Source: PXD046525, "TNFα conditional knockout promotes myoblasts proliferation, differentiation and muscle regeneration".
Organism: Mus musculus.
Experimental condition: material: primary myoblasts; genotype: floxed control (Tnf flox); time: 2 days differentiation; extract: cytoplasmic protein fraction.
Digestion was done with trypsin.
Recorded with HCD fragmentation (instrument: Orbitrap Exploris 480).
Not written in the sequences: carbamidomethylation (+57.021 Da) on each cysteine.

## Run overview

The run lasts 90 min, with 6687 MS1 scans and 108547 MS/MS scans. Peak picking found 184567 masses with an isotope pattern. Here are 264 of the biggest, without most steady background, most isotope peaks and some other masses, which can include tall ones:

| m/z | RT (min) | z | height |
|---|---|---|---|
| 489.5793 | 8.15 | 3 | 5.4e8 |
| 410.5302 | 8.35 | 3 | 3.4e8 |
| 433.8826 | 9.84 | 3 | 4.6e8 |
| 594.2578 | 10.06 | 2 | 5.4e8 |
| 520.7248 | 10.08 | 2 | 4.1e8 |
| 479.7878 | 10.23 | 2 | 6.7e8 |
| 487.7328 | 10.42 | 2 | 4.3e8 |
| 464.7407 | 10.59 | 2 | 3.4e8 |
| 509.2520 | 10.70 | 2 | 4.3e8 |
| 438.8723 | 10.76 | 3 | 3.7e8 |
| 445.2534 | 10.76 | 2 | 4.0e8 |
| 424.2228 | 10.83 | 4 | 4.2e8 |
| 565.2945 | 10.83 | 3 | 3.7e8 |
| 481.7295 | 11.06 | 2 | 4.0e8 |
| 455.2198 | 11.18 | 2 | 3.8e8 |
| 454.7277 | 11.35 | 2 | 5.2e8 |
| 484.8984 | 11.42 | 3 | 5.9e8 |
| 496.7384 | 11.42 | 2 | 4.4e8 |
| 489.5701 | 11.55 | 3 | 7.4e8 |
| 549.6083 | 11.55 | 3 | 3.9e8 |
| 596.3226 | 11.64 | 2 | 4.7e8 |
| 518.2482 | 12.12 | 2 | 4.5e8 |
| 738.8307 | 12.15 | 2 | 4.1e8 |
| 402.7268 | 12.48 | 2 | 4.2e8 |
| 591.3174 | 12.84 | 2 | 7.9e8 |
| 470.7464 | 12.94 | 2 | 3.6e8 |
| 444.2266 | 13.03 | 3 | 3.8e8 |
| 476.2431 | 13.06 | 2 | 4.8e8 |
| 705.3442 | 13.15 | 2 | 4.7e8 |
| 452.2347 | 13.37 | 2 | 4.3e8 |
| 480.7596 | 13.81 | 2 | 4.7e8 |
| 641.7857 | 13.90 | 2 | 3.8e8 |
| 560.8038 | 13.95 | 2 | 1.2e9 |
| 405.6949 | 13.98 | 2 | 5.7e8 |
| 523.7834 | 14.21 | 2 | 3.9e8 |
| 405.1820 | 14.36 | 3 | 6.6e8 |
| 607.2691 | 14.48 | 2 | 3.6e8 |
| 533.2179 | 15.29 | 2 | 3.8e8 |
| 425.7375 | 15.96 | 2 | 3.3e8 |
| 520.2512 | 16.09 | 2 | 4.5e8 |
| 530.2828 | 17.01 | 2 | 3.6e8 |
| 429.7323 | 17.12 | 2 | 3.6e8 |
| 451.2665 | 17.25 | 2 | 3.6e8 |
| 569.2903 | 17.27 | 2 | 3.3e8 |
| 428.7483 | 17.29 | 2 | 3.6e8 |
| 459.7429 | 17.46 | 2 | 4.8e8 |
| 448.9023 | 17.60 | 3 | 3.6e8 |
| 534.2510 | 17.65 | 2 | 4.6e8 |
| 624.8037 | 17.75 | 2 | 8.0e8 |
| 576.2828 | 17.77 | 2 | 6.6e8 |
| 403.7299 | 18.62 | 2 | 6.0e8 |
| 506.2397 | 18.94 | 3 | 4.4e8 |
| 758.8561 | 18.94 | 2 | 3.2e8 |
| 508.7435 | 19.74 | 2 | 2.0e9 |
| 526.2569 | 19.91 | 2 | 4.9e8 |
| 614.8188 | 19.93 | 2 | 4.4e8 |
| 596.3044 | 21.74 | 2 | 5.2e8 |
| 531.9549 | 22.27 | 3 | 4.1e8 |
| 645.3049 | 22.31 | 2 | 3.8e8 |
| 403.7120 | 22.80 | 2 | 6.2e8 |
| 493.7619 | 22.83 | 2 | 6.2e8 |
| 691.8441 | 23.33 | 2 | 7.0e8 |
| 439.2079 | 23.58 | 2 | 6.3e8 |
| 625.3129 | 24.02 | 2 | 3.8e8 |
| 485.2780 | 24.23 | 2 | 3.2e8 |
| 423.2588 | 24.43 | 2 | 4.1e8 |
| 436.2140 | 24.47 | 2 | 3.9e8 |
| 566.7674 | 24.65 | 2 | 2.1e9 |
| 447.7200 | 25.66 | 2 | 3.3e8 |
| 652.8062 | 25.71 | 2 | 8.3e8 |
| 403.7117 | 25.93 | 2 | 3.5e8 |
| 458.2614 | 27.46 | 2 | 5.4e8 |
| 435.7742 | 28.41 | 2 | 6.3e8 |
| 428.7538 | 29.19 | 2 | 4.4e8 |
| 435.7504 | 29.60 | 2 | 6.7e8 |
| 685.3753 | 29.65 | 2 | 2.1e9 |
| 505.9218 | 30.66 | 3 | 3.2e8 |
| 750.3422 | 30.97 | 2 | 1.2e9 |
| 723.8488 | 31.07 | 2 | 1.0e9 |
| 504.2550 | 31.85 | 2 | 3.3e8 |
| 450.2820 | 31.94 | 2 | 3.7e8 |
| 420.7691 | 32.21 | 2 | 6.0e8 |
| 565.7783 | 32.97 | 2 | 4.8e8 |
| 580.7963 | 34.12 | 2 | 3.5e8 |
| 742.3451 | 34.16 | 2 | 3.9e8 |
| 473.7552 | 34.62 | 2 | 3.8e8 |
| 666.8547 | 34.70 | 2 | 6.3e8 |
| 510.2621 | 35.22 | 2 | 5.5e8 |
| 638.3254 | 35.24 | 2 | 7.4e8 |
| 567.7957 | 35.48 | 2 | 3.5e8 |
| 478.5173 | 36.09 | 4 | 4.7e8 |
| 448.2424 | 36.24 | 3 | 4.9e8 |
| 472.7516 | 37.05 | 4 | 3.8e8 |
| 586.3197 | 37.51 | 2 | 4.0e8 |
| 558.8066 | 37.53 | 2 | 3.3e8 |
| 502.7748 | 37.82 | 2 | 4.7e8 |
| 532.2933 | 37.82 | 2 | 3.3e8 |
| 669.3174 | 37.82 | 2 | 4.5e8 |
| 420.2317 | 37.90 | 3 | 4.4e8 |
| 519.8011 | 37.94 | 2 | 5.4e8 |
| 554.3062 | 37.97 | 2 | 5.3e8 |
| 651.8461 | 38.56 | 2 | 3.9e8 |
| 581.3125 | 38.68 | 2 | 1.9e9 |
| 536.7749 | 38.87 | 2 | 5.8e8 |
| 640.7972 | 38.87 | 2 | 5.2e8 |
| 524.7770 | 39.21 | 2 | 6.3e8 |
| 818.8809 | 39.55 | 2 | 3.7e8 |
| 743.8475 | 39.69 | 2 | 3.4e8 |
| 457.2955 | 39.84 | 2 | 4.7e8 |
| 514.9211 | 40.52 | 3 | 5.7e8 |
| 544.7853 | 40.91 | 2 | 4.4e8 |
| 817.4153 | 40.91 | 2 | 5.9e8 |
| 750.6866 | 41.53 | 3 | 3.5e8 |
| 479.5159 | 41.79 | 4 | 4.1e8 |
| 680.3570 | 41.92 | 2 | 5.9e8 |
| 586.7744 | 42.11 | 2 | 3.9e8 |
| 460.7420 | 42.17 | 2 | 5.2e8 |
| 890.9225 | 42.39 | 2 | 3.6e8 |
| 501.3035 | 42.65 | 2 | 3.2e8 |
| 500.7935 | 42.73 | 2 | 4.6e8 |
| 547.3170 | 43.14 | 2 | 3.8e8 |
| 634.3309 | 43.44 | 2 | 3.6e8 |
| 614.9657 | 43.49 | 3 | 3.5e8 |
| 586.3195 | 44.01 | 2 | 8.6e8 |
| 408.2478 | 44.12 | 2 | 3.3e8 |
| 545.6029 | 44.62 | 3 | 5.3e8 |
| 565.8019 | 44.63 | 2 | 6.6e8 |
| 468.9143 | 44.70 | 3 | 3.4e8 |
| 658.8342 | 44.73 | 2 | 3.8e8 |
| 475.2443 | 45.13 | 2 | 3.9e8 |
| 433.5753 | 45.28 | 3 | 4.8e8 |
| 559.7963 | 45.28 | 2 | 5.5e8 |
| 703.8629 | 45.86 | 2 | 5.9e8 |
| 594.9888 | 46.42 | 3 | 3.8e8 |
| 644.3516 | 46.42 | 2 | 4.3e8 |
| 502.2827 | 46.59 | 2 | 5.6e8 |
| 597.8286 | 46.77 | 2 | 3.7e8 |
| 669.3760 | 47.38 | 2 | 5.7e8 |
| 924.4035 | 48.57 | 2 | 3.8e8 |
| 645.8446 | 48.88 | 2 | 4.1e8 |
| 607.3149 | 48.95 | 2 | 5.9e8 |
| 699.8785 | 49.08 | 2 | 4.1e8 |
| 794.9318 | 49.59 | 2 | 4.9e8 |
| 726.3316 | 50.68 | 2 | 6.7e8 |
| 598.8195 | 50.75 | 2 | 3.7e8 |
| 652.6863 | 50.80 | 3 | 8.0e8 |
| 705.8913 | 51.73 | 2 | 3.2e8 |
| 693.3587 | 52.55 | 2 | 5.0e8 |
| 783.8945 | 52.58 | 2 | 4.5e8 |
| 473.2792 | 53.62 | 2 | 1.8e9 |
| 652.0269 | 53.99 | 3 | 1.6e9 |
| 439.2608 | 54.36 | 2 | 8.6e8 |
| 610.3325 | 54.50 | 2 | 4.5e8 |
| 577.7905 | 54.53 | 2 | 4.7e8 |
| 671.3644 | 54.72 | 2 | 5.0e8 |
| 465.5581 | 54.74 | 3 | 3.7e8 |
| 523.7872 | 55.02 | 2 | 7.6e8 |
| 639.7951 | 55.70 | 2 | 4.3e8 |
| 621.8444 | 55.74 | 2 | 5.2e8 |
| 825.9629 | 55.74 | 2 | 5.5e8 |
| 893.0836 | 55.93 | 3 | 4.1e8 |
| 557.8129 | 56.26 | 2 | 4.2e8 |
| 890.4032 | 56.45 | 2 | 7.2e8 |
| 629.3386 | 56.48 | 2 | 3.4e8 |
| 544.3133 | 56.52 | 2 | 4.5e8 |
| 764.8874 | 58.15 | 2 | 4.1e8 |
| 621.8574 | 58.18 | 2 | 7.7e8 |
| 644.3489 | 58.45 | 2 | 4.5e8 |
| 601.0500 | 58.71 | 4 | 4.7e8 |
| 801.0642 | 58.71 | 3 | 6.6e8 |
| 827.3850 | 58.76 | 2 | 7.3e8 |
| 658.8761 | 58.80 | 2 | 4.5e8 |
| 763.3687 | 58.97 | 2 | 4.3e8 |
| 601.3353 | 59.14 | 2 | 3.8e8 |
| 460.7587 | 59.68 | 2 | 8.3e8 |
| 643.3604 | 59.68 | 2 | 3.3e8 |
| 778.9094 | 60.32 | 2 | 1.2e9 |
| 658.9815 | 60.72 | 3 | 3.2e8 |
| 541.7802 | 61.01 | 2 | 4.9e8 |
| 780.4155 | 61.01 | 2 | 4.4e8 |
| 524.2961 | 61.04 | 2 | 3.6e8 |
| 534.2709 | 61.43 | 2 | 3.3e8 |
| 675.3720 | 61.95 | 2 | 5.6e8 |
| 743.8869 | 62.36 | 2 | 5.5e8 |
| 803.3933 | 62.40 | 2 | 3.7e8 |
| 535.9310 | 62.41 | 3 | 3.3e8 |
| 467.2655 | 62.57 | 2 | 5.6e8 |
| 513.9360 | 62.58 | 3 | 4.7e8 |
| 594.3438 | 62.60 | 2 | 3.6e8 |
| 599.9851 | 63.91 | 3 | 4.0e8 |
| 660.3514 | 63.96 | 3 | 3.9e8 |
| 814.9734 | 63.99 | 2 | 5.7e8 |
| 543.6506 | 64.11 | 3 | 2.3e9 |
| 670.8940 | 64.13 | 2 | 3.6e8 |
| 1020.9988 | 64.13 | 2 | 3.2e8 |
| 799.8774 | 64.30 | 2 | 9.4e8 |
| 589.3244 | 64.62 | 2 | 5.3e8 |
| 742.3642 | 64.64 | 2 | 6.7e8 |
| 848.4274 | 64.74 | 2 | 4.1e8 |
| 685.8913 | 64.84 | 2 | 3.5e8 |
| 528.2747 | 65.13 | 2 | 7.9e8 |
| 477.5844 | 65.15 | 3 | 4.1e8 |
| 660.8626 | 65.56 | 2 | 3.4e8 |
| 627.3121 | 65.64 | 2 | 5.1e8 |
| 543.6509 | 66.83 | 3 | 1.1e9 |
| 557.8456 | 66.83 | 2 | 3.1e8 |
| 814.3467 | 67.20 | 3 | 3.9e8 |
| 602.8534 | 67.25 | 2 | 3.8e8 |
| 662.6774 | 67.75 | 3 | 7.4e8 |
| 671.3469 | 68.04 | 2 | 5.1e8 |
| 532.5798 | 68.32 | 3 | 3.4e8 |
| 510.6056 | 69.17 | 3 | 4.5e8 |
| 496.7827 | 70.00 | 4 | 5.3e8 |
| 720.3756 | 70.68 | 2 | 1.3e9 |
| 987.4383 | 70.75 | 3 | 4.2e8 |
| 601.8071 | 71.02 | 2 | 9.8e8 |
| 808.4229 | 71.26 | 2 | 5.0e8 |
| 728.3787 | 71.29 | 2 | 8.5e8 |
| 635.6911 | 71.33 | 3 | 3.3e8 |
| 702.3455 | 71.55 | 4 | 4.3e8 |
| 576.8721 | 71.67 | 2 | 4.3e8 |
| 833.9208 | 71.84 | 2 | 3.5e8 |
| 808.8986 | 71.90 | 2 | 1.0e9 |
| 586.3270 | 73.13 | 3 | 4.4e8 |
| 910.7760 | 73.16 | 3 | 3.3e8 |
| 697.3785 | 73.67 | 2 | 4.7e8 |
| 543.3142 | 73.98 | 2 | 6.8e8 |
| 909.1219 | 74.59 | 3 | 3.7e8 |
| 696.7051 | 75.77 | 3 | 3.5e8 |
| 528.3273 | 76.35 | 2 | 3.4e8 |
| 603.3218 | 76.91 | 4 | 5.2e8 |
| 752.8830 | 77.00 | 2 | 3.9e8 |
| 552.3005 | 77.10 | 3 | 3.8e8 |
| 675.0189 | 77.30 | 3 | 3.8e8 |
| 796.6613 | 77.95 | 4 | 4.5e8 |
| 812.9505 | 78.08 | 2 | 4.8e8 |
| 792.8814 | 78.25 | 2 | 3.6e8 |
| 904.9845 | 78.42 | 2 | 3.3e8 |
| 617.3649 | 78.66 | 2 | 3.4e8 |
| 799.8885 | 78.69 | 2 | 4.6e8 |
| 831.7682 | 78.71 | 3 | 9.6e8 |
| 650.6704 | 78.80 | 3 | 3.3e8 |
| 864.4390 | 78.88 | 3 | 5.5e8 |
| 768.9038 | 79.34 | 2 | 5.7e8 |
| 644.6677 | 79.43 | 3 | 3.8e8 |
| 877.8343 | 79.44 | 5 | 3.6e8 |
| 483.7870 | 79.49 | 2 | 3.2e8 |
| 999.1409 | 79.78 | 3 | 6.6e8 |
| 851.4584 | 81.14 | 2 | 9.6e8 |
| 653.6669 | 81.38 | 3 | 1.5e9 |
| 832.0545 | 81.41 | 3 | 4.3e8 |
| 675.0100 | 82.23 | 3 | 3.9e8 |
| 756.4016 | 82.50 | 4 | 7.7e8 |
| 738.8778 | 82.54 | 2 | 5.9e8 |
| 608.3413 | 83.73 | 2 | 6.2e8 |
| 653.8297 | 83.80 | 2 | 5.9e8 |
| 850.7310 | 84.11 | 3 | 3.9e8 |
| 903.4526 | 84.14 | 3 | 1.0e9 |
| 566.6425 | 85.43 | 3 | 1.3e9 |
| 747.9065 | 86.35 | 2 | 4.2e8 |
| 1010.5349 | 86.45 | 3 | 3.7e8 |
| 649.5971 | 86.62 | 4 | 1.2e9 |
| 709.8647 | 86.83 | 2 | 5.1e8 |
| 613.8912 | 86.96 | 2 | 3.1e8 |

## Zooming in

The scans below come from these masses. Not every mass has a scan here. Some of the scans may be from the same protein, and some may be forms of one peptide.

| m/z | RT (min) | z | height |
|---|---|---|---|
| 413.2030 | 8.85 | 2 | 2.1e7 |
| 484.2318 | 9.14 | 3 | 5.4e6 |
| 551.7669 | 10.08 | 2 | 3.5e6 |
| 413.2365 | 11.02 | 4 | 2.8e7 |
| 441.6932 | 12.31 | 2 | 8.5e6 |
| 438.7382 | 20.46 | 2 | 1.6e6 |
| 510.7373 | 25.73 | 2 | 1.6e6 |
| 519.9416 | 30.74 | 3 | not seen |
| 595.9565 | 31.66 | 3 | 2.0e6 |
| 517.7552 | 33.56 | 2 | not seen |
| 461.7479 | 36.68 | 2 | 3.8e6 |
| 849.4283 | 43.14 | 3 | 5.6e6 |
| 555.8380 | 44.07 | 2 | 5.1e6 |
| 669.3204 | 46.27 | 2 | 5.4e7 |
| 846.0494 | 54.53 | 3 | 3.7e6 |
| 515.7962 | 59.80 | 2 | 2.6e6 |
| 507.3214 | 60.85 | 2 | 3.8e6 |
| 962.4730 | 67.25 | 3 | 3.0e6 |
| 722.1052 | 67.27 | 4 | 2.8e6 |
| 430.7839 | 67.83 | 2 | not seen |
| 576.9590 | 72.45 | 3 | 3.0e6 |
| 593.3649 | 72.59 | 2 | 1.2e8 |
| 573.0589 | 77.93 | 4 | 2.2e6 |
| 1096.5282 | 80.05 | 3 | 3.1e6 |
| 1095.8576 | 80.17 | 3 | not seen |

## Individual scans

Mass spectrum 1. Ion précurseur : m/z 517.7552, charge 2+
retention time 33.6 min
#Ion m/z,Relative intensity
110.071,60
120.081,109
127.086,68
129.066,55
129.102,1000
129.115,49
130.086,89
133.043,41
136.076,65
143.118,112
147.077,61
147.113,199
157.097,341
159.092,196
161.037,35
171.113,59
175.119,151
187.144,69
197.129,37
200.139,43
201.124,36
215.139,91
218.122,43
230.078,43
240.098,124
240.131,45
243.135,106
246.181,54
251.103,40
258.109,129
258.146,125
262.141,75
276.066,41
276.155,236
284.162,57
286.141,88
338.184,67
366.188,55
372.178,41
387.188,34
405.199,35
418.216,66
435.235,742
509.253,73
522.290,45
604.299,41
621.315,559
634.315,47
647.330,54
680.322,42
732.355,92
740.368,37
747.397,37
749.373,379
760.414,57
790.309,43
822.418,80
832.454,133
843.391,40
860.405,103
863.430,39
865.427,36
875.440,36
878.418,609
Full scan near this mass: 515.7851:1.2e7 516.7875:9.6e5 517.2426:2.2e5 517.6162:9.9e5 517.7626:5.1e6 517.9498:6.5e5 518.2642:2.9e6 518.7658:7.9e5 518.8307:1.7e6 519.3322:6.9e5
Match: GVEQWPYR, 0.99
Peak annotations: 175.119 -> y1, 338.184 -> y2, 435.235 -> y3, 621.315 -> y4, 749.373 -> y5, 878.418 -> y6, 157.097 -> b2, 286.141 -> b3, 129.102 -> a2, 258.146 -> a3, 240.098 -> int EQ-H2O, 258.109 -> int EQ, 129.115 -> imm R, 136.076 -> imm Y, 159.092 -> imm W

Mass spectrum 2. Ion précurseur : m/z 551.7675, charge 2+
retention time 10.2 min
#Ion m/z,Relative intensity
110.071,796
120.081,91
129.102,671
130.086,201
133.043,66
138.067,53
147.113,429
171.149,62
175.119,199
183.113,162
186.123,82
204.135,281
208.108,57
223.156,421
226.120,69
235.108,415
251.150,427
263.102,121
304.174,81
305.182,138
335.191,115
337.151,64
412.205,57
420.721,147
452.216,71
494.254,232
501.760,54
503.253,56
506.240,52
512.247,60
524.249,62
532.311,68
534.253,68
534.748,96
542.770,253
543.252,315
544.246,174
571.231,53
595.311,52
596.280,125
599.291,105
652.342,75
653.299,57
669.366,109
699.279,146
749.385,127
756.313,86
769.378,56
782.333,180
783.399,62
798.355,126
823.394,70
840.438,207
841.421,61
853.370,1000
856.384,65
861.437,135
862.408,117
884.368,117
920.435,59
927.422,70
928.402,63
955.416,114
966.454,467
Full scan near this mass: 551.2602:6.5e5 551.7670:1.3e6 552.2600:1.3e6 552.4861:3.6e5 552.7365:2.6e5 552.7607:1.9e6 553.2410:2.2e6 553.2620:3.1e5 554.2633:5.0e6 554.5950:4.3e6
Match: DFGNHQVTGK, 0.99
Peak annotations: 147.113 -> y1, 204.135 -> y2, 305.182 -> y3, 532.311 -> y5, 669.366 -> y6, 335.191 -> y6++, 783.399 -> y7, 840.438 -> y8, 420.721 -> y8++, 494.254 -> y9++, 263.102 -> b2, 571.231 -> b5, 699.279 -> b6, 798.355 -> b7, 129.102 -> y1-H2O, 130.086 -> y1-NH3, 186.123 -> y2-H2O, 652.342 -> y6-NH3, 823.394 -> y8-NH3, 412.205 -> y8-NH3++, 235.108 -> a2, 542.770 -> precursor-H2O++, 543.252 -> precursor-NH3++, 110.071 -> imm H, 120.081 -> imm F
Likely also present: HLAEEYGER (2+), giving 175.119 -> y1, 251.150 -> b2, 524.249 -> y4, 782.333 -> y6, 853.370 -> y7, 966.454 -> y8

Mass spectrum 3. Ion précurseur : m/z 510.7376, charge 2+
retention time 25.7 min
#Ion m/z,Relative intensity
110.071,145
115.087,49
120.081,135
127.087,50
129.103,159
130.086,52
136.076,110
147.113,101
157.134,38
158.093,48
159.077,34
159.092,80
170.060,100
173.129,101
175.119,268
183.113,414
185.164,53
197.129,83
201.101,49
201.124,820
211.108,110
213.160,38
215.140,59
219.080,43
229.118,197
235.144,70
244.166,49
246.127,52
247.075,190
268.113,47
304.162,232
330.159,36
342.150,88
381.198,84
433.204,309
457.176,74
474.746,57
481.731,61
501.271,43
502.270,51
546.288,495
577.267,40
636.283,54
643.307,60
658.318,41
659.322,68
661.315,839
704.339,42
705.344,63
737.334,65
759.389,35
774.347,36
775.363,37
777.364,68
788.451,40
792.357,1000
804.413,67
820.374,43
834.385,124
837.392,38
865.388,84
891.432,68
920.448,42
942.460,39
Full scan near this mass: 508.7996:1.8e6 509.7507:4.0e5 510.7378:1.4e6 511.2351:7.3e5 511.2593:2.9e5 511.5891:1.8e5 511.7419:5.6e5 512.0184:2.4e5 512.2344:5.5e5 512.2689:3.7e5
Match: EVMDLEER, 0.99
Peak annotations: 175.119 -> y1, 304.162 -> y2, 433.204 -> y3, 546.288 -> y4, 661.315 -> y5, 792.357 -> y6, 891.432 -> y7, 229.118 -> b2, 158.093 -> y1-NH3, 643.307 -> y5-H2O, 774.347 -> y6-H2O, 211.108 -> b2-H2O, 342.150 -> b3-H2O, 457.176 -> b4-H2O, 201.124 -> a2, 219.080 -> int MD-CO, 247.075 -> int MD

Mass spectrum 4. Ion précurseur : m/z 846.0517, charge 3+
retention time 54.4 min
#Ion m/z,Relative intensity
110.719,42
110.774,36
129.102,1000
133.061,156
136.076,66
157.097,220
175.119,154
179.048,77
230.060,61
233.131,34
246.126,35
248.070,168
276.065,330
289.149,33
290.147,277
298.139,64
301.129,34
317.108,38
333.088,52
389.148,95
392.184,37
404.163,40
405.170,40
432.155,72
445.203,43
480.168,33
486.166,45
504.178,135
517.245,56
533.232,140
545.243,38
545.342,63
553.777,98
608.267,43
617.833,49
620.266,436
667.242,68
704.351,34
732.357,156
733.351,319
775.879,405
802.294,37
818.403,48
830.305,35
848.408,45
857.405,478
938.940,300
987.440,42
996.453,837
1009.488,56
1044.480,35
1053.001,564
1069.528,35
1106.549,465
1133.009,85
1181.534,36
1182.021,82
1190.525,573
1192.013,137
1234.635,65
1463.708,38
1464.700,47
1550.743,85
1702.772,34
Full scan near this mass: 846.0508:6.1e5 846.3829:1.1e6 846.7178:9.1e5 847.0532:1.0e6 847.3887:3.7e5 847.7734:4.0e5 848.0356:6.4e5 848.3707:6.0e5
Match: not identified

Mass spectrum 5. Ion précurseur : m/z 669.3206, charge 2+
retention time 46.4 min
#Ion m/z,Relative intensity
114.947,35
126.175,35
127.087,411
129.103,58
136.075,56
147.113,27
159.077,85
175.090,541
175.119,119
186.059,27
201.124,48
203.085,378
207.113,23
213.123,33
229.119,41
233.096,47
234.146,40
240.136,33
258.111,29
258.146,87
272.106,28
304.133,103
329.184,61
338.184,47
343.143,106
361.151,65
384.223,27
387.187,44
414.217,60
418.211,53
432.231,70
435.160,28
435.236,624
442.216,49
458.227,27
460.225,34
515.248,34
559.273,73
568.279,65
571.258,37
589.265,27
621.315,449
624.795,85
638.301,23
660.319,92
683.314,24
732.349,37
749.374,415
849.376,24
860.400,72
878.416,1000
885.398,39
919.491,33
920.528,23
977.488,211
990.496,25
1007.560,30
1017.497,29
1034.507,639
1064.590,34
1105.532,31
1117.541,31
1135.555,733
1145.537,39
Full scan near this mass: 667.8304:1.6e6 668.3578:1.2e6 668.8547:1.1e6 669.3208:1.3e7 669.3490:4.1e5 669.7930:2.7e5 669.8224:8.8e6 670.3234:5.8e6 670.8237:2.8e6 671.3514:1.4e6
Against scan 1, the neutral mass is about 303.13 Da heavier. Shared peaks include that scan's y1, y2, y3, y4, y5 and y6. Moved by the same mass: that scan's b2 to 460.225 (b5 here), b3 to 589.265 (b6 here).
Match: AMTGVEQWPYR, 0.99
Peak annotations: 175.119 -> y1, 338.184 -> y2, 435.236 -> y3, 621.315 -> y4, 749.374 -> y5, 878.416 -> y6, 977.488 -> y7, 1034.507 -> y8, 1135.555 -> y9, 568.279 -> y9++, 203.085 -> b2, 304.133 -> b3, 361.151 -> b4, 460.225 -> b5, 589.265 -> b6, 418.211 -> y3-NH3, 732.349 -> y5-NH3, 860.400 -> y6-H2O, 1117.541 -> y9-H2O, 559.273 -> y9-H2O++, 624.795 -> y10-H2O++, 343.143 -> b4-H2O, 442.216 -> b5-H2O, 571.258 -> b6-H2O, 885.398 -> b8-H2O, 175.090 -> a2, 432.231 -> a5, 660.319 -> precursor-H2O++, 159.077 -> int TG, 201.124 -> int VE-CO, 229.119 -> int VE, 233.096 -> int MT, 240.136 -> int TGV-H2O, 258.111 -> int EQ, 258.146 -> int TGV, 387.187 -> int TGVE, 136.075 -> imm Y

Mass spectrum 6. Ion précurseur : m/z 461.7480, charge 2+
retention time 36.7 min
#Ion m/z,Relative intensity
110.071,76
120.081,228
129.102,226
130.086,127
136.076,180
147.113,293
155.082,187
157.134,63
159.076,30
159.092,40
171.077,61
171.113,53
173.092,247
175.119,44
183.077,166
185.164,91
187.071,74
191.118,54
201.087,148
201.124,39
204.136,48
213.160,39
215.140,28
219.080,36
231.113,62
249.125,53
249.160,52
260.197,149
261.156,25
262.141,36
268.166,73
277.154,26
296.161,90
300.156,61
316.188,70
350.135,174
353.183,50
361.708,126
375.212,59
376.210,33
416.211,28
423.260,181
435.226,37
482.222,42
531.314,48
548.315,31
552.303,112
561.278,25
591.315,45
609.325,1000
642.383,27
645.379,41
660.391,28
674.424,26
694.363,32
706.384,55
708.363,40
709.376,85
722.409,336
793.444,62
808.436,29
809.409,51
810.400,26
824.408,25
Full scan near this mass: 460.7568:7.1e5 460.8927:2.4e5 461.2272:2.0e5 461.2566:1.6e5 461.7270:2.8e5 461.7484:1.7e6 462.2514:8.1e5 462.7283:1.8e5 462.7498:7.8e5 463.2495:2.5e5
Match: EALGEYLK, 0.99
Peak annotations: 147.113 -> y1, 260.197 -> y2, 423.260 -> y3, 552.303 -> y4, 609.325 -> y5, 722.409 -> y6, 361.708 -> y6++, 793.444 -> y7, 201.087 -> b2, 129.102 -> y1-H2O, 130.086 -> y1-NH3, 591.315 -> y5-H2O, 183.077 -> b2-H2O, 296.161 -> b3-H2O, 353.183 -> b4-H2O, 482.222 -> b5-H2O, 173.092 -> a2, 159.076 -> int GE-CO, 171.113 -> int LG, 187.071 -> int GE, 249.160 -> int YL-CO, 277.154 -> int YL, 300.156 -> int LGE, 350.135 -> int GEY, 136.076 -> imm Y

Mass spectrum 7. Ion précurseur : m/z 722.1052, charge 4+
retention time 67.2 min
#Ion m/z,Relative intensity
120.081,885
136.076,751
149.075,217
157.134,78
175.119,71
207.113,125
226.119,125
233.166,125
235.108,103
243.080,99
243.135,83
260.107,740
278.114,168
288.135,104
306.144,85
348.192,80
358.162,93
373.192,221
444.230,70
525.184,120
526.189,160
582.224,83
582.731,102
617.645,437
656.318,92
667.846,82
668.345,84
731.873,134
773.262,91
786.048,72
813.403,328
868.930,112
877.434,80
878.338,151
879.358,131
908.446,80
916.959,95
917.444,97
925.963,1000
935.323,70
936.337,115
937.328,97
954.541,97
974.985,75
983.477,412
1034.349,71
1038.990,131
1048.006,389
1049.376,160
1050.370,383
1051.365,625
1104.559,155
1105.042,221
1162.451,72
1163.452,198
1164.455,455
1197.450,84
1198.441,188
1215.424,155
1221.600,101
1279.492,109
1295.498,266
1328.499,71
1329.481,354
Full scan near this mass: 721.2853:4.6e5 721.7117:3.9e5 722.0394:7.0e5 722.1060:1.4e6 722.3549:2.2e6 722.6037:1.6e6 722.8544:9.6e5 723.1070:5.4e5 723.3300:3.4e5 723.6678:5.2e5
Match: MQLASFLEDPQYQDQHSLHTEVIR, 0.99
Peak annotations: 175.119 -> y1, 954.541 -> y8, 667.846 -> y11++, 731.873 -> y12++, 813.403 -> y13++, 877.434 -> y14++, 925.963 -> y15++, 617.645 -> y15+++, 983.477 -> y16++, 1048.006 -> y17++, 1221.600 -> y20++, 260.107 -> b2, 373.192 -> b3, 444.230 -> b4, 868.930 -> y14-NH3++, 916.959 -> y15-H2O++, 917.444 -> y15-NH3++, 1038.990 -> y17-H2O++, 243.080 -> b2-NH3, 207.113 -> int SF-CO, 226.119 -> int PQ, 235.108 -> int SF, 243.135 -> int LE, 288.135 -> int ASF-H2O, 306.144 -> int ASF, 348.192 -> int SFL, 358.162 -> int LED, 120.081 -> imm F, 136.076 -> imm Y, 668.345 -> y11++ isotope

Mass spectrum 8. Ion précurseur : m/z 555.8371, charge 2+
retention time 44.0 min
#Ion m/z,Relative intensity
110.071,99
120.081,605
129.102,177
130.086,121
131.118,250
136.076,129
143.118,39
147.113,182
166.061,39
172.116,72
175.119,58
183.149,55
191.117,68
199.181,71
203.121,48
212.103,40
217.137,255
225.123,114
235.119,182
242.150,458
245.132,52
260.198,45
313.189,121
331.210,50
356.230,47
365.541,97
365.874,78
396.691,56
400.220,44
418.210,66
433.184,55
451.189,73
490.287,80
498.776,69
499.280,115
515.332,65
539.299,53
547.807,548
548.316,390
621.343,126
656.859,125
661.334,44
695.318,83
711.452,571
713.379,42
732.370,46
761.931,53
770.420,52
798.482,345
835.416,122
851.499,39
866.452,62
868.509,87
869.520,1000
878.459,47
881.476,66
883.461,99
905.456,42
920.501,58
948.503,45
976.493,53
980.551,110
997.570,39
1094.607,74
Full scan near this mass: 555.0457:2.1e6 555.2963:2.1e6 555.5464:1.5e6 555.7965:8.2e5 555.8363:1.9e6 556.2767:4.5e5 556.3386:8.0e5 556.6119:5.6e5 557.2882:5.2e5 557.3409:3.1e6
Match: LQASPVALGVR, 0.99
Peak annotations: 175.119 -> y1, 331.210 -> y3, 515.332 -> y5, 711.452 -> y7, 356.230 -> y7++, 798.482 -> y8, 869.520 -> y9, 997.570 -> y10, 242.150 -> b2, 313.189 -> b3, 400.220 -> b4, 980.551 -> y10-NH3, 490.287 -> y10-H2O++, 225.123 -> b2-NH3

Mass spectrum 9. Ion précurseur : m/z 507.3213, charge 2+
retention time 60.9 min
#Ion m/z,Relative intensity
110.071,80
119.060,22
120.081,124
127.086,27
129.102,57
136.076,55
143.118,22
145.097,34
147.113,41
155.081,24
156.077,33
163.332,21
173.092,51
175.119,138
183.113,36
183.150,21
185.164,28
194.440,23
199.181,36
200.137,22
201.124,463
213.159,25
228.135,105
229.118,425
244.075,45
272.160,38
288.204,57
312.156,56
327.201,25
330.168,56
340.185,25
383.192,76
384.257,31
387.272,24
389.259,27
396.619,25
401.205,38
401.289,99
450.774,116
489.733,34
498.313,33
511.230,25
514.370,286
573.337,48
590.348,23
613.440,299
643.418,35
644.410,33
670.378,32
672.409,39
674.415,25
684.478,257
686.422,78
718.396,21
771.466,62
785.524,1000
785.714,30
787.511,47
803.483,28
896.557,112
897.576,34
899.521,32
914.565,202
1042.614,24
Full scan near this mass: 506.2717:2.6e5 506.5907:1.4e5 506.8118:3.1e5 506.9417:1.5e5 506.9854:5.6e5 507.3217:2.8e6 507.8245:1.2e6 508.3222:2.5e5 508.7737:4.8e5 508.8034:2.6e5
Match: VETAVLLLR, 0.99
Peak annotations: 175.119 -> y1, 288.204 -> y2, 401.289 -> y3, 514.370 -> y4, 613.440 -> y5, 684.478 -> y6, 785.524 -> y7, 914.565 -> y8, 229.118 -> b2, 330.168 -> b3, 401.205 -> b4, 384.257 -> y3-NH3, 896.557 -> y8-H2O, 312.156 -> b3-H2O, 383.192 -> b4-H2O, 201.124 -> a2, 498.313 -> precursor-H2O++, 145.097 -> int TA-CO, 155.081 -> int TA-H2O, 173.092 -> int TA, 185.164 -> int VL-CO, 213.159 -> int VL, 272.160 -> int TAV

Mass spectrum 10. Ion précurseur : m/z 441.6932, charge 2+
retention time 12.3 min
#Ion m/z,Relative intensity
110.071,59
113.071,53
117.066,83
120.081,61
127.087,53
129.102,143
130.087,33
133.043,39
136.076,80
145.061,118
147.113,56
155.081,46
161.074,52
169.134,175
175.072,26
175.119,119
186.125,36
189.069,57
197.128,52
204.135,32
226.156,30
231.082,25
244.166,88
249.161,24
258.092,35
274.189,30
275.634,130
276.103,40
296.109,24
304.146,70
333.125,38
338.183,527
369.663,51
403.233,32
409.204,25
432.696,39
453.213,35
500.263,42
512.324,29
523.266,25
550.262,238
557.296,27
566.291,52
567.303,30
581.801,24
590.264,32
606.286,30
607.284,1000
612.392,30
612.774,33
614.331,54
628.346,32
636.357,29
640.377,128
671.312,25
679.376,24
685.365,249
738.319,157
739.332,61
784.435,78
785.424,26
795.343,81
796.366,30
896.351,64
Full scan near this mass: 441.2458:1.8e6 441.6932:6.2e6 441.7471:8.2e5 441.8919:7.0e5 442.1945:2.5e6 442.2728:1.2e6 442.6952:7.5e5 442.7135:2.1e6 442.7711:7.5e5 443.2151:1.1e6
Match: SGMGPDYR, 0.99
Peak annotations: 175.119 -> y1, 338.183 -> y2, 453.213 -> y3, 550.262 -> y4, 275.634 -> y4++, 607.284 -> y5, 304.146 -> y5++, 738.319 -> y6, 369.663 -> y6++, 795.343 -> y7, 145.061 -> b2, 276.103 -> b3, 333.125 -> b4, 590.264 -> y5-NH3, 258.092 -> b3-H2O, 117.066 -> a2, 127.087 -> int GP-CO, 155.081 -> int GP, 161.074 -> int GM-CO, 189.069 -> int GM, 136.076 -> imm Y

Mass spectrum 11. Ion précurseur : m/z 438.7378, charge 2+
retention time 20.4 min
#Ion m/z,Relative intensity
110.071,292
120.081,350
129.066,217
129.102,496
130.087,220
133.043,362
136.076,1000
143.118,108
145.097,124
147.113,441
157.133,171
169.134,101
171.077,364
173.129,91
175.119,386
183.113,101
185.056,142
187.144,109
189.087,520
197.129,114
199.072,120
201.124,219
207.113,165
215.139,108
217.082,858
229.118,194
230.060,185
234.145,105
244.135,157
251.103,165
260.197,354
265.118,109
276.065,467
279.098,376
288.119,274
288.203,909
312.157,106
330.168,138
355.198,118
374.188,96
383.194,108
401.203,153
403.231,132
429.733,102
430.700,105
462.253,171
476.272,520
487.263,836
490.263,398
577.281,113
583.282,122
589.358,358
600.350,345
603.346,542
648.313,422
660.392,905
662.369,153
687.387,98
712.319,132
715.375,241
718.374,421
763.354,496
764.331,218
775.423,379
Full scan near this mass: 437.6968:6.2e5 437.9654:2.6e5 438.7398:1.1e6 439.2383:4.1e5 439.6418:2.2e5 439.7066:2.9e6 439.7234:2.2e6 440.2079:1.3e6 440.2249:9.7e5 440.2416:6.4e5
Match: TN(+0.98)AISEIK, 0.99
Peak annotations: 147.113 -> y1, 260.197 -> y2, 476.272 -> y4, 589.358 -> y5, 660.392 -> y6, 775.423 -> y7, 217.082 -> b2, 288.119 -> b3, 401.203 -> b4, 129.102 -> y1-H2O, 130.087 -> y1-NH3, 199.072 -> b2-H2O, 383.194 -> b4-H2O, 189.087 -> a2, 429.733 -> precursor-H2O++, 312.157 -> int ISE-H2O, 330.168 -> int ISE

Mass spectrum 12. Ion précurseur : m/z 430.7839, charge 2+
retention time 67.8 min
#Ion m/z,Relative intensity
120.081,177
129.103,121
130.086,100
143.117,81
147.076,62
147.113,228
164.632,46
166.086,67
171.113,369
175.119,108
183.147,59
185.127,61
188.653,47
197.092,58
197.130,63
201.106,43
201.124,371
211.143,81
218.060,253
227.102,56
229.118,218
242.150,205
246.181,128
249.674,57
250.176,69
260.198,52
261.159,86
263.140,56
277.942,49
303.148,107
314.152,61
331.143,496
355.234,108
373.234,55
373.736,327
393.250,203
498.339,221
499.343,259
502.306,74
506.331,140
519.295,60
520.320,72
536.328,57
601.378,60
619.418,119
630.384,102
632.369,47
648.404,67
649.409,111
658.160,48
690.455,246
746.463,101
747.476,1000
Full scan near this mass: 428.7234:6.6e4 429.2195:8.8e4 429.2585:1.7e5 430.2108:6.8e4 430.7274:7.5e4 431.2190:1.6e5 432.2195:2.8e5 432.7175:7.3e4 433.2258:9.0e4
Match: LGALLFVK, 0.98
Peak annotations: 147.113 -> y1, 246.181 -> y2, 393.250 -> y3, 506.331 -> y4, 619.418 -> y5, 690.455 -> y6, 747.476 -> y7, 171.113 -> b2, 242.150 -> b3, 355.234 -> b4, 129.103 -> y1-H2O, 130.086 -> y1-NH3, 143.117 -> a2, 185.127 -> int AL, 261.159 -> int LF, 120.081 -> imm F

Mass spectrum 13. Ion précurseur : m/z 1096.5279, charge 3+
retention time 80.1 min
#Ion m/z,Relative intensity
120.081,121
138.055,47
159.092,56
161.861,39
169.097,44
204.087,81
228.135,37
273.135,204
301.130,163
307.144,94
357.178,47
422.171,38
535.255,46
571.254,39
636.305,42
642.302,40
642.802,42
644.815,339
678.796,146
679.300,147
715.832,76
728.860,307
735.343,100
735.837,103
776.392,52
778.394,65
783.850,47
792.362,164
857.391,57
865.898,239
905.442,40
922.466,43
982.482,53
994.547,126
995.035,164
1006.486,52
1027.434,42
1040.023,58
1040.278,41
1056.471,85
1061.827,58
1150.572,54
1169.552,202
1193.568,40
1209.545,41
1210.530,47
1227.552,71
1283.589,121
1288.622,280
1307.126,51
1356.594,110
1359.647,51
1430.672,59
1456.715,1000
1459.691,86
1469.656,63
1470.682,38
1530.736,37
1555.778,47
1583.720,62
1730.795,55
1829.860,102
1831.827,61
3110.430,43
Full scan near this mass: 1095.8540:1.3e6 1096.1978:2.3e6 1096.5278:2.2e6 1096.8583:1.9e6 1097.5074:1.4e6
Match: NWPEEHYATVELNFVPAPGQTELQLDCK as its M+2 isotope, 0.99
Peak annotations: 307.144 -> y2, 422.171 -> y3, 535.255 -> y4, 776.392 -> y6, 905.442 -> y7, 1006.486 -> y8, 1288.622 -> y11, 644.815 -> y11++, 1359.647 -> y12, 1456.715 -> y13, 728.860 -> y13++, 1555.778 -> y14, 778.394 -> y14++, 301.130 -> b2, 1027.434 -> b8, 1227.552 -> b10, 1356.594 -> b11, 678.796 -> b11++, 1469.656 -> b12, 735.343 -> b12++, 1583.720 -> b13, 792.362 -> b13++, 1730.795 -> b14, 865.898 -> b14++, 1829.860 -> b15, 636.305 -> y11-NH3++, 1307.126 -> y23-NH3++, 1209.545 -> b10-H2O, 1210.530 -> b10-NH3, 783.850 -> b13-NH3++, 857.391 -> b14-NH3++, 273.135 -> a2, 169.097 -> int PA, 228.135 -> int LN, 357.178 -> int ELN, 120.081 -> imm F, 159.092 -> imm W, 679.300 -> b11++ isotope

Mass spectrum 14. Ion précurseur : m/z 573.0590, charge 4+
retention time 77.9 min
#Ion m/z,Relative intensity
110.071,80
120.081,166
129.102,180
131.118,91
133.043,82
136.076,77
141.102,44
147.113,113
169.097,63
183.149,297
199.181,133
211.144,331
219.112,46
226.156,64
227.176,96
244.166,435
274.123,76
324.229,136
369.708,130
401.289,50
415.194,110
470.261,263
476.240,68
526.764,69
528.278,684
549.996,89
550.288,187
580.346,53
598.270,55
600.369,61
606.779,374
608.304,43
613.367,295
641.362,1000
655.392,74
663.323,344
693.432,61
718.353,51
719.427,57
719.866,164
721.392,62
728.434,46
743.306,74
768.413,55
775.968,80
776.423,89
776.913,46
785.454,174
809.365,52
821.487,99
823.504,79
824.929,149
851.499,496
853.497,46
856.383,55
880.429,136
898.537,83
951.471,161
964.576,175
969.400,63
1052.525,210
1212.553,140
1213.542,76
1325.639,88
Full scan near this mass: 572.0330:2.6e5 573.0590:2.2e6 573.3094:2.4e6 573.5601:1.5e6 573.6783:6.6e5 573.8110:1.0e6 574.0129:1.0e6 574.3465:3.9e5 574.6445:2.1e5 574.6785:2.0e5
Match: REELIPLILCTACLHPEPK, 0.99
Peak annotations: 147.113 -> y1, 244.166 -> y2, 470.261 -> y4, 880.429 -> y7, 951.471 -> y8, 476.240 -> y8++, 1052.525 -> y9, 526.764 -> y9++, 1212.553 -> y10, 606.779 -> y10++, 1325.639 -> y11, 663.323 -> y11++, 719.866 -> y12++, 824.929 -> y14++, 550.288 -> y14+++, 415.194 -> b3, 528.278 -> b4, 641.362 -> b5, 369.708 -> b6++, 851.499 -> b7, 964.576 -> b8, 129.102 -> y1-H2O, 226.156 -> y2-H2O, 598.270 -> y10-NH3++, 721.392 -> b6-NH3, 613.367 -> a5, 823.504 -> a7, 183.149 -> int IP-CO, 199.181 -> int LI-CO, 211.144 -> int IP, 227.176 -> int LI, 274.123 -> int LC, 324.229 -> int LIP, 110.071 -> imm H, 133.043 -> imm C(cam)
Likely also present: APLQGILQLGQDLKPK (3+), giving 169.097 -> b2, 580.346 -> b6, 600.369 -> y5, 693.432 -> b7, 728.434 -> y6, 785.454 -> y7, 821.487 -> b8, 898.537 -> y8

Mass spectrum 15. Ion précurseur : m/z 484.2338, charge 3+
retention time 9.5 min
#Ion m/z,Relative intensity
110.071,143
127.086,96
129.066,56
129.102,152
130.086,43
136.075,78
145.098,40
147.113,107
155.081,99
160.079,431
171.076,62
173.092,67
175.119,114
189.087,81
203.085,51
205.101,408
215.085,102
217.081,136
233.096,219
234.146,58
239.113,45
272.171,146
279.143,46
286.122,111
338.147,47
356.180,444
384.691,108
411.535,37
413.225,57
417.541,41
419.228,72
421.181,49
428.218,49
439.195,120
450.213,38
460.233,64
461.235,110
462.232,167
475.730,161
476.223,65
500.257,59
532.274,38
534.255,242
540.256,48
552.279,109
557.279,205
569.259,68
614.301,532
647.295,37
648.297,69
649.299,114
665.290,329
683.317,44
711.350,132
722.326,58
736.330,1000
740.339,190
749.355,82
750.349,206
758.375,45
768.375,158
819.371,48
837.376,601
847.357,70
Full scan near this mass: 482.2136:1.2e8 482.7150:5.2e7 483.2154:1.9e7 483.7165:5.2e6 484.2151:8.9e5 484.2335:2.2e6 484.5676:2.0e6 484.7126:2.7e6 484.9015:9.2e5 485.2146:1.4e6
Match: AEHTLMGPGGSTHR, 0.99
Peak annotations: 175.119 -> y1, 413.225 -> y3, 500.257 -> y4, 557.279 -> y5, 279.143 -> y5++, 614.301 -> y6, 711.350 -> y7, 356.180 -> y7++, 768.375 -> y8, 384.691 -> y8++, 450.213 -> y9++, 417.541 -> y12+++, 338.147 -> b3, 439.195 -> b4, 552.279 -> b5, 683.317 -> b6, 740.339 -> b7, 476.223 -> b10++, 540.256 -> y5-NH3, 421.181 -> b4-H2O, 722.326 -> b7-H2O, 173.092 -> a2, 127.086 -> int GP-CO, 155.081 -> int GP, 171.076 -> int ST-H2O, 189.087 -> int ST, 239.113 -> int HT, 286.122 -> int MGP, 110.071 -> imm H
Likely also present: MTAMDNASK (2+), giving 147.113 -> y1, 233.096 -> b2, 234.146 -> y2, 419.228 -> y4, 534.255 -> y5, 665.290 -> y6, 736.330 -> y7, 837.376 -> y8

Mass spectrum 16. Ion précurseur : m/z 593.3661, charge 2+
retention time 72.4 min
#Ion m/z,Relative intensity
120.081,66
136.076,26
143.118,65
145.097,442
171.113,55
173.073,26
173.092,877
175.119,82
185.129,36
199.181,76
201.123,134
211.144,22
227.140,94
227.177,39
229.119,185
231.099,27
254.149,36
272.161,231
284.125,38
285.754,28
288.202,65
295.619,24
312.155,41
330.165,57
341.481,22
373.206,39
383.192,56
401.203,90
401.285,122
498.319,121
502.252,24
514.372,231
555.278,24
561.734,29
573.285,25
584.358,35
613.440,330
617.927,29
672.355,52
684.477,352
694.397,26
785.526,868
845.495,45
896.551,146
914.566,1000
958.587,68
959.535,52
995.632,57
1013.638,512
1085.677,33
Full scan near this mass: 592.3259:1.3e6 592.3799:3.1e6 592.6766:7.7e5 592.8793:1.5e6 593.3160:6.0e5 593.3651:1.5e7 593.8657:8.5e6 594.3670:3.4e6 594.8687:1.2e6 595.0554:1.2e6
Against scan 9, this peptide measures about 172.09 Da heavier. Recurring here: that scan's y1, y2, y3, y4, y5, y6, y7 and y8. Shifted by that mass: scan 9's b2 to 401.203 (b4 here), b3 to 502.252 (b5 here), b4 to 573.285 (b6 here).
Match: TAVETAVLLLR, 0.99
Peak annotations: 175.119 -> y1, 288.202 -> y2, 401.285 -> y3, 514.372 -> y4, 613.440 -> y5, 684.477 -> y6, 785.526 -> y7, 914.566 -> y8, 1013.638 -> y9, 173.092 -> b2, 272.161 -> b3, 401.203 -> b4, 502.252 -> b5, 573.285 -> b6, 672.355 -> b7, 896.551 -> y8-H2O, 995.632 -> y9-H2O, 498.319 -> y9-H2O++, 254.149 -> b3-H2O, 383.192 -> b4-H2O, 555.278 -> b6-H2O, 145.097 -> a2, 373.206 -> a4, 584.358 -> precursor-H2O++, 143.118 -> int AV-CO, 171.113 -> int AV, 199.181 -> int LL-CO, 201.123 -> int VE-CO, 227.177 -> int LL, 229.119 -> int VE, 231.099 -> int ET, 312.155 -> int VET-H2O, 330.165 -> int VET

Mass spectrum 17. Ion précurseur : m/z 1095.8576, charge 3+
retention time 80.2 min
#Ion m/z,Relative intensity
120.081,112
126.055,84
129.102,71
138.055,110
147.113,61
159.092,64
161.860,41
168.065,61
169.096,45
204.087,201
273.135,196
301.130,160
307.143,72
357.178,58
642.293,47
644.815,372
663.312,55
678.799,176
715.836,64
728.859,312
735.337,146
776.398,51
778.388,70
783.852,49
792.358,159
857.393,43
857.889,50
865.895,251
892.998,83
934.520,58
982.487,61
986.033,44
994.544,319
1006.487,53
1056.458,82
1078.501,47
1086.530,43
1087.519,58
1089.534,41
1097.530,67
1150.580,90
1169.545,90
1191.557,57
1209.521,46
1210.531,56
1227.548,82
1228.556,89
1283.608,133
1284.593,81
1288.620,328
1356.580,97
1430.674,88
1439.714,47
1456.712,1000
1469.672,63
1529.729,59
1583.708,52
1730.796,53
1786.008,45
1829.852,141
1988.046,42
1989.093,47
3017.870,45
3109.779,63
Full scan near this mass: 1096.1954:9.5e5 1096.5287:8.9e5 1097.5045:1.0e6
Match: NWPEEHYATVELNFVPAPGQTELQLDCK, 0.99
Peak annotations: 147.113 -> y1, 307.143 -> y2, 663.312 -> y5, 776.398 -> y6, 1006.487 -> y8, 1191.557 -> y10, 1288.620 -> y11, 644.815 -> y11++, 1456.712 -> y13, 728.859 -> y13++, 778.388 -> y14++, 301.130 -> b2, 1227.548 -> b10, 1356.580 -> b11, 678.799 -> b11++, 1469.672 -> b12, 735.337 -> b12++, 1583.708 -> b13, 792.358 -> b13++, 1730.796 -> b14, 865.895 -> b14++, 1829.852 -> b15, 129.102 -> y1-H2O, 1209.521 -> b10-H2O, 783.852 -> b13-NH3++, 273.135 -> a2, 169.096 -> int PA, 357.178 -> int ELN, 120.081 -> imm F, 159.092 -> imm W, 1210.531 -> b10-H2O isotope, 1228.556 -> b10 isotope

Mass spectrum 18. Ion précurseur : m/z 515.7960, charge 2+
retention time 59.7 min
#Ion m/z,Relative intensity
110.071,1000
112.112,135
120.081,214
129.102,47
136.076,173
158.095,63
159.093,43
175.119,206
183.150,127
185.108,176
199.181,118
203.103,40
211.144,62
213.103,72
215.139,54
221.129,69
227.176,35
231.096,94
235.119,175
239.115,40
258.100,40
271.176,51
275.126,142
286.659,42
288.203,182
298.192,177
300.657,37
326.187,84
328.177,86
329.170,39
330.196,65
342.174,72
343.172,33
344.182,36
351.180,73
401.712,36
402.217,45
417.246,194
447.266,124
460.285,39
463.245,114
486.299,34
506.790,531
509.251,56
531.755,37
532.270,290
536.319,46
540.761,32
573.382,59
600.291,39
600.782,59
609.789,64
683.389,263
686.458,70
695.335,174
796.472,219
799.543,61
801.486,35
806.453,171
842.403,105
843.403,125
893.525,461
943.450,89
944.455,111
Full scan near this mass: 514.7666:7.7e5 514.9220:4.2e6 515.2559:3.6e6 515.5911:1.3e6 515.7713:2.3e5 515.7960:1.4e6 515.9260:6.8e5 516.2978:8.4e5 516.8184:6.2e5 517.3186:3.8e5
Match: HPLFTFLR, 0.99
Peak annotations: 175.119 -> y1, 288.203 -> y2, 536.319 -> y4, 683.389 -> y5, 796.472 -> y6, 893.525 -> y7, 447.266 -> y7++, 235.119 -> b2, 158.095 -> y1-NH3, 271.176 -> y2-NH3, 330.196 -> b3-H2O, 506.790 -> precursor-H2O++, 183.150 -> int PL-CO, 211.144 -> int PL, 110.071 -> imm H, 120.081 -> imm F

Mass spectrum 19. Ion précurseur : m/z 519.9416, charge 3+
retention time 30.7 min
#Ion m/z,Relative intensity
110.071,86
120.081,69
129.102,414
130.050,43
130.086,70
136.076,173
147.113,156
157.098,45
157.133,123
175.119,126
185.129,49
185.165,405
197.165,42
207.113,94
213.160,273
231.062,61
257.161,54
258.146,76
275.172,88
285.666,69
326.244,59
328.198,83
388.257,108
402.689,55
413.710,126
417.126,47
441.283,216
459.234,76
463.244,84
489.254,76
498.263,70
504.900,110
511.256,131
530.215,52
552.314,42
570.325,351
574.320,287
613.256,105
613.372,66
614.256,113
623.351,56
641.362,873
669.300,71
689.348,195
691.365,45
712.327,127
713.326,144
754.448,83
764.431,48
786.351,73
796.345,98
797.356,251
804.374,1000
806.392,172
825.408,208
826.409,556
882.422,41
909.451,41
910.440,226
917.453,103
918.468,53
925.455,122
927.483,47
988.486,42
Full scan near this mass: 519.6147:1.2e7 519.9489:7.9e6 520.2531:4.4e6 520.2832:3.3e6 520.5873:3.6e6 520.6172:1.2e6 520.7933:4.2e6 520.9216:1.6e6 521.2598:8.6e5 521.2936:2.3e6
Match: KGAAIEALN(+0.98)DGELQK, 0.99
Peak annotations: 147.113 -> y1, 275.172 -> y2, 388.257 -> y3, 574.320 -> y5, 689.348 -> y6, 804.374 -> y7, 402.689 -> y7++, 917.453 -> y8, 459.234 -> y8++, 988.486 -> y9, 257.161 -> b3, 328.198 -> b4, 441.283 -> b5, 570.325 -> b6, 285.666 -> b6++, 641.362 -> b7, 754.448 -> b8, 129.102 -> y1-H2O, 130.086 -> y1-NH3, 258.146 -> y2-NH3, 786.351 -> y7-H2O, 120.081 -> b3-H2O++, 552.314 -> b6-H2O, 623.351 -> b7-H2O, 157.133 -> int AI-CO, 185.129 -> int AI, 231.062 -> int N(+0.98)D, 417.126 -> int N(+0.98)DGE

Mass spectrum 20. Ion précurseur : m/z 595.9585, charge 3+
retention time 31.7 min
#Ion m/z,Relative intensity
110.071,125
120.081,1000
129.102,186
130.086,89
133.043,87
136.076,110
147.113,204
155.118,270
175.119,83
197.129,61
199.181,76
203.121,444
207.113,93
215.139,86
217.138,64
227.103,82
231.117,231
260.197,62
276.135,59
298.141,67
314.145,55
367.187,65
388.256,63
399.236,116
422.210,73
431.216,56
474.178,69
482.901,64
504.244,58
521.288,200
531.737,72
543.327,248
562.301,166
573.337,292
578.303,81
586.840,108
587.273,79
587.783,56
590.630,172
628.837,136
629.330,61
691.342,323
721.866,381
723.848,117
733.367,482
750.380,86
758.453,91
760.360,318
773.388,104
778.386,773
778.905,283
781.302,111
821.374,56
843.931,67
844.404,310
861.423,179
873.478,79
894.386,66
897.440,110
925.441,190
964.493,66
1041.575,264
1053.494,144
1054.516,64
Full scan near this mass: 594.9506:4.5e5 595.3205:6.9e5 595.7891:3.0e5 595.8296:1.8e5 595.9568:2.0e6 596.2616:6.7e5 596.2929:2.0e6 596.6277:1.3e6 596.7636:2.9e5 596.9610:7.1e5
Match: RLEYESFQCGQQIK, 0.99
Peak annotations: 147.113 -> y1, 260.197 -> y2, 388.256 -> y3, 573.337 -> y5, 733.367 -> y6, 367.187 -> y6++, 861.423 -> y7, 431.216 -> y7++, 399.236 -> b3, 562.301 -> b4, 691.342 -> b5, 925.441 -> b7, 1053.494 -> b8, 129.102 -> y1-H2O, 130.086 -> y1-NH3, 844.404 -> y7-NH3, 760.360 -> b6-H2O, 276.135 -> int FQ, 314.145 -> int GQQ, 474.178 -> int QCGQ, 120.081 -> imm F, 133.043 -> imm C(cam), 136.076 -> imm Y

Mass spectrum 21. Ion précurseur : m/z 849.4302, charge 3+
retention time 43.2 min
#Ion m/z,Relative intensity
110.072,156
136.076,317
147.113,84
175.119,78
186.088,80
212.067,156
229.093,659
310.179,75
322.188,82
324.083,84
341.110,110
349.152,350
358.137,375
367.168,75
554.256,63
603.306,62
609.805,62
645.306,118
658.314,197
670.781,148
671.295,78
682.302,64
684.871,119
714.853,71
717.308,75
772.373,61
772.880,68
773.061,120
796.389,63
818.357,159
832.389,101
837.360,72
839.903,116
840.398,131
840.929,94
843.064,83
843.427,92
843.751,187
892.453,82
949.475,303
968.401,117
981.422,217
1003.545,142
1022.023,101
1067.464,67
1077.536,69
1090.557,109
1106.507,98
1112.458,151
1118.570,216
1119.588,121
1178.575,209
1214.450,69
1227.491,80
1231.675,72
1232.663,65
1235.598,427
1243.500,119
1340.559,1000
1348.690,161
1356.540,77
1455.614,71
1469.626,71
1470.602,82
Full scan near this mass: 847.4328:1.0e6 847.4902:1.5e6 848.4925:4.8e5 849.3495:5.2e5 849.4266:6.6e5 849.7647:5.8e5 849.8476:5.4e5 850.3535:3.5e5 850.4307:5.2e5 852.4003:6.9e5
Match: TQHHVEAFVEHLN(+0.98)GQVVVSASTR, 0.90
Peak annotations: 175.119 -> y1, 1003.545 -> y10, 1118.570 -> y11, 1231.675 -> y12, 684.871 -> y13++, 1022.023 -> y19++, 1090.557 -> y20++, 773.061 -> y21+++, 367.168 -> b3, 603.306 -> b5, 1178.575 -> b10, 658.314 -> b11++, 714.853 -> b12++, 772.373 -> b13++, 843.427 -> precursor-H2O+++, 843.751 -> precursor-NH3+++, 110.072 -> imm H, 772.880 -> b13++ isotope

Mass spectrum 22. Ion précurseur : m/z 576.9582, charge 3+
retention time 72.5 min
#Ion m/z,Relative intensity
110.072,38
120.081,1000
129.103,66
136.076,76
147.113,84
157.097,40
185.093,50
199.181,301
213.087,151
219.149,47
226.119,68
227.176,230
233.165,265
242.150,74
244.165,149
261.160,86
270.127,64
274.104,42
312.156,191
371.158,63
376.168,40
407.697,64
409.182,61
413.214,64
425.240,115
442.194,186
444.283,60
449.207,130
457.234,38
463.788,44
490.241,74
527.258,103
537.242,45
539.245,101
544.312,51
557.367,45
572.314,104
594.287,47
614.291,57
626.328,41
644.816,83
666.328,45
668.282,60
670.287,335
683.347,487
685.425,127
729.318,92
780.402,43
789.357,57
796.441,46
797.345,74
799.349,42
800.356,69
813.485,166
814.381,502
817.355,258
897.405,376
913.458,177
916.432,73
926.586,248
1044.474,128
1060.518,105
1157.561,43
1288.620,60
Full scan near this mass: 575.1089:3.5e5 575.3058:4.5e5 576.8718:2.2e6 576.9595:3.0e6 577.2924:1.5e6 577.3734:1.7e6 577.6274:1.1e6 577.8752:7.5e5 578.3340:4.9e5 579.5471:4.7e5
Match: LFPDVLFPADSEHNK, 0.99
Peak annotations: 147.113 -> y1, 527.258 -> y4, 614.291 -> y5, 729.318 -> y6, 800.356 -> y7, 897.405 -> y8, 449.207 -> y8++, 1044.474 -> y9, 1157.561 -> y10, 490.241 -> y13+++, 261.160 -> b2, 572.314 -> b5, 129.103 -> y1-H2O, 233.165 -> a2, 544.312 -> a5, 274.104 -> int ADS, 312.156 -> int PDV, 371.158 -> int PADS, 425.240 -> int PDVL, 110.072 -> imm H, 120.081 -> imm F

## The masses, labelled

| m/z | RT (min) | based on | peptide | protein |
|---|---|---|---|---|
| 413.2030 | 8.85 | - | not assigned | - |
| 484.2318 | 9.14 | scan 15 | AEHTLMGPGGSTHR | Git1 |
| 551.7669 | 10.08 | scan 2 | DFGNHQVTGK | Relch |
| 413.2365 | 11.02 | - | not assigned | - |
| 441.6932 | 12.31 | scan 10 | SGMGPDYR | Psma2 |
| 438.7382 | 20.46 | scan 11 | TN(+0.98)AISEIK | Dbnl |
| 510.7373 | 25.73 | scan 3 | EVMDLEER | Mapk8 |
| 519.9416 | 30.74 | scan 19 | KGAAIEALN(+0.98)DGELQK | St13 |
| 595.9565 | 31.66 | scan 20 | RLEYESFQCGQQIK | Golm2 |
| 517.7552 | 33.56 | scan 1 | GVEQWPYR | Cct3 |
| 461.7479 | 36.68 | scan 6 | EALGEYLK | Ahsa2 |
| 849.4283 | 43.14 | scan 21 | TQHHVEAFVEHLN(+0.98)GQVVVSASTR | Mrpl18 |
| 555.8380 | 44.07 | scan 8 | LQASPVALGVR | Ahsa2 |
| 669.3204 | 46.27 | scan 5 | AMTGVEQWPYR | Cct3 |
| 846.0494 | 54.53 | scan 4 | not assigned | - |
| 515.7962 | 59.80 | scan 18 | HPLFTFLR | Gpx1 |
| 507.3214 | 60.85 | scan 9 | VETAVLLLR | Cct3 |
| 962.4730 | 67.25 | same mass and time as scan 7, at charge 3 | MQLASFLEDPQYQDQHSLHTEVIR | Relch |
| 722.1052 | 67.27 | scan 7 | MQLASFLEDPQYQDQHSLHTEVIR | Relch |
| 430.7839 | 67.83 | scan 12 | LGALLFVK | Trappc5 |
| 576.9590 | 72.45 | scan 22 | LFPDVLFPADSEHNK | Mapk8 |
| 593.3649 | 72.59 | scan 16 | TAVETAVLLLR | Cct3 |
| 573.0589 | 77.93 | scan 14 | REELIPLILCTACLHPEPK | Relch |
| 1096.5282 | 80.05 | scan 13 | NWPEEHYATVELNFVPAPGQTELQLDCK as its M+2 isotope | Ahsa2 |
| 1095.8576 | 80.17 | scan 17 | NWPEEHYATVELNFVPAPGQTELQLDCK | Ahsa2 |

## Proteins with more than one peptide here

- Scans 1, 5, 9 and 16: 4 peptides of T-complex protein 1 subunit gamma (Cct3, P80318). These scans cover residues 428-438 and 508-518 of its 545 residues.
- Scans 2, 7 and 14: 3 peptides of RAB11-binding protein RELCH (Relch, Q148V7). These scans cover residues 310-319, 539-557 and 1045-1068 of its 1216 residues.
- Scans 3 and 22: 2 peptides of Mitogen-activated protein kinase 8 (Mapk8, Q91Y86). These scans cover residues 274-288 and 359-366 of its 384 residues.
- Scans 6, 8, 13 and 17: 3 peptides of Activator of 90 kDa heat shock protein ATPase homolog 2 (Ahsa2, Q8N9S3). These scans cover residues 146-153, 186-196 and 271-298 of its 331 residues.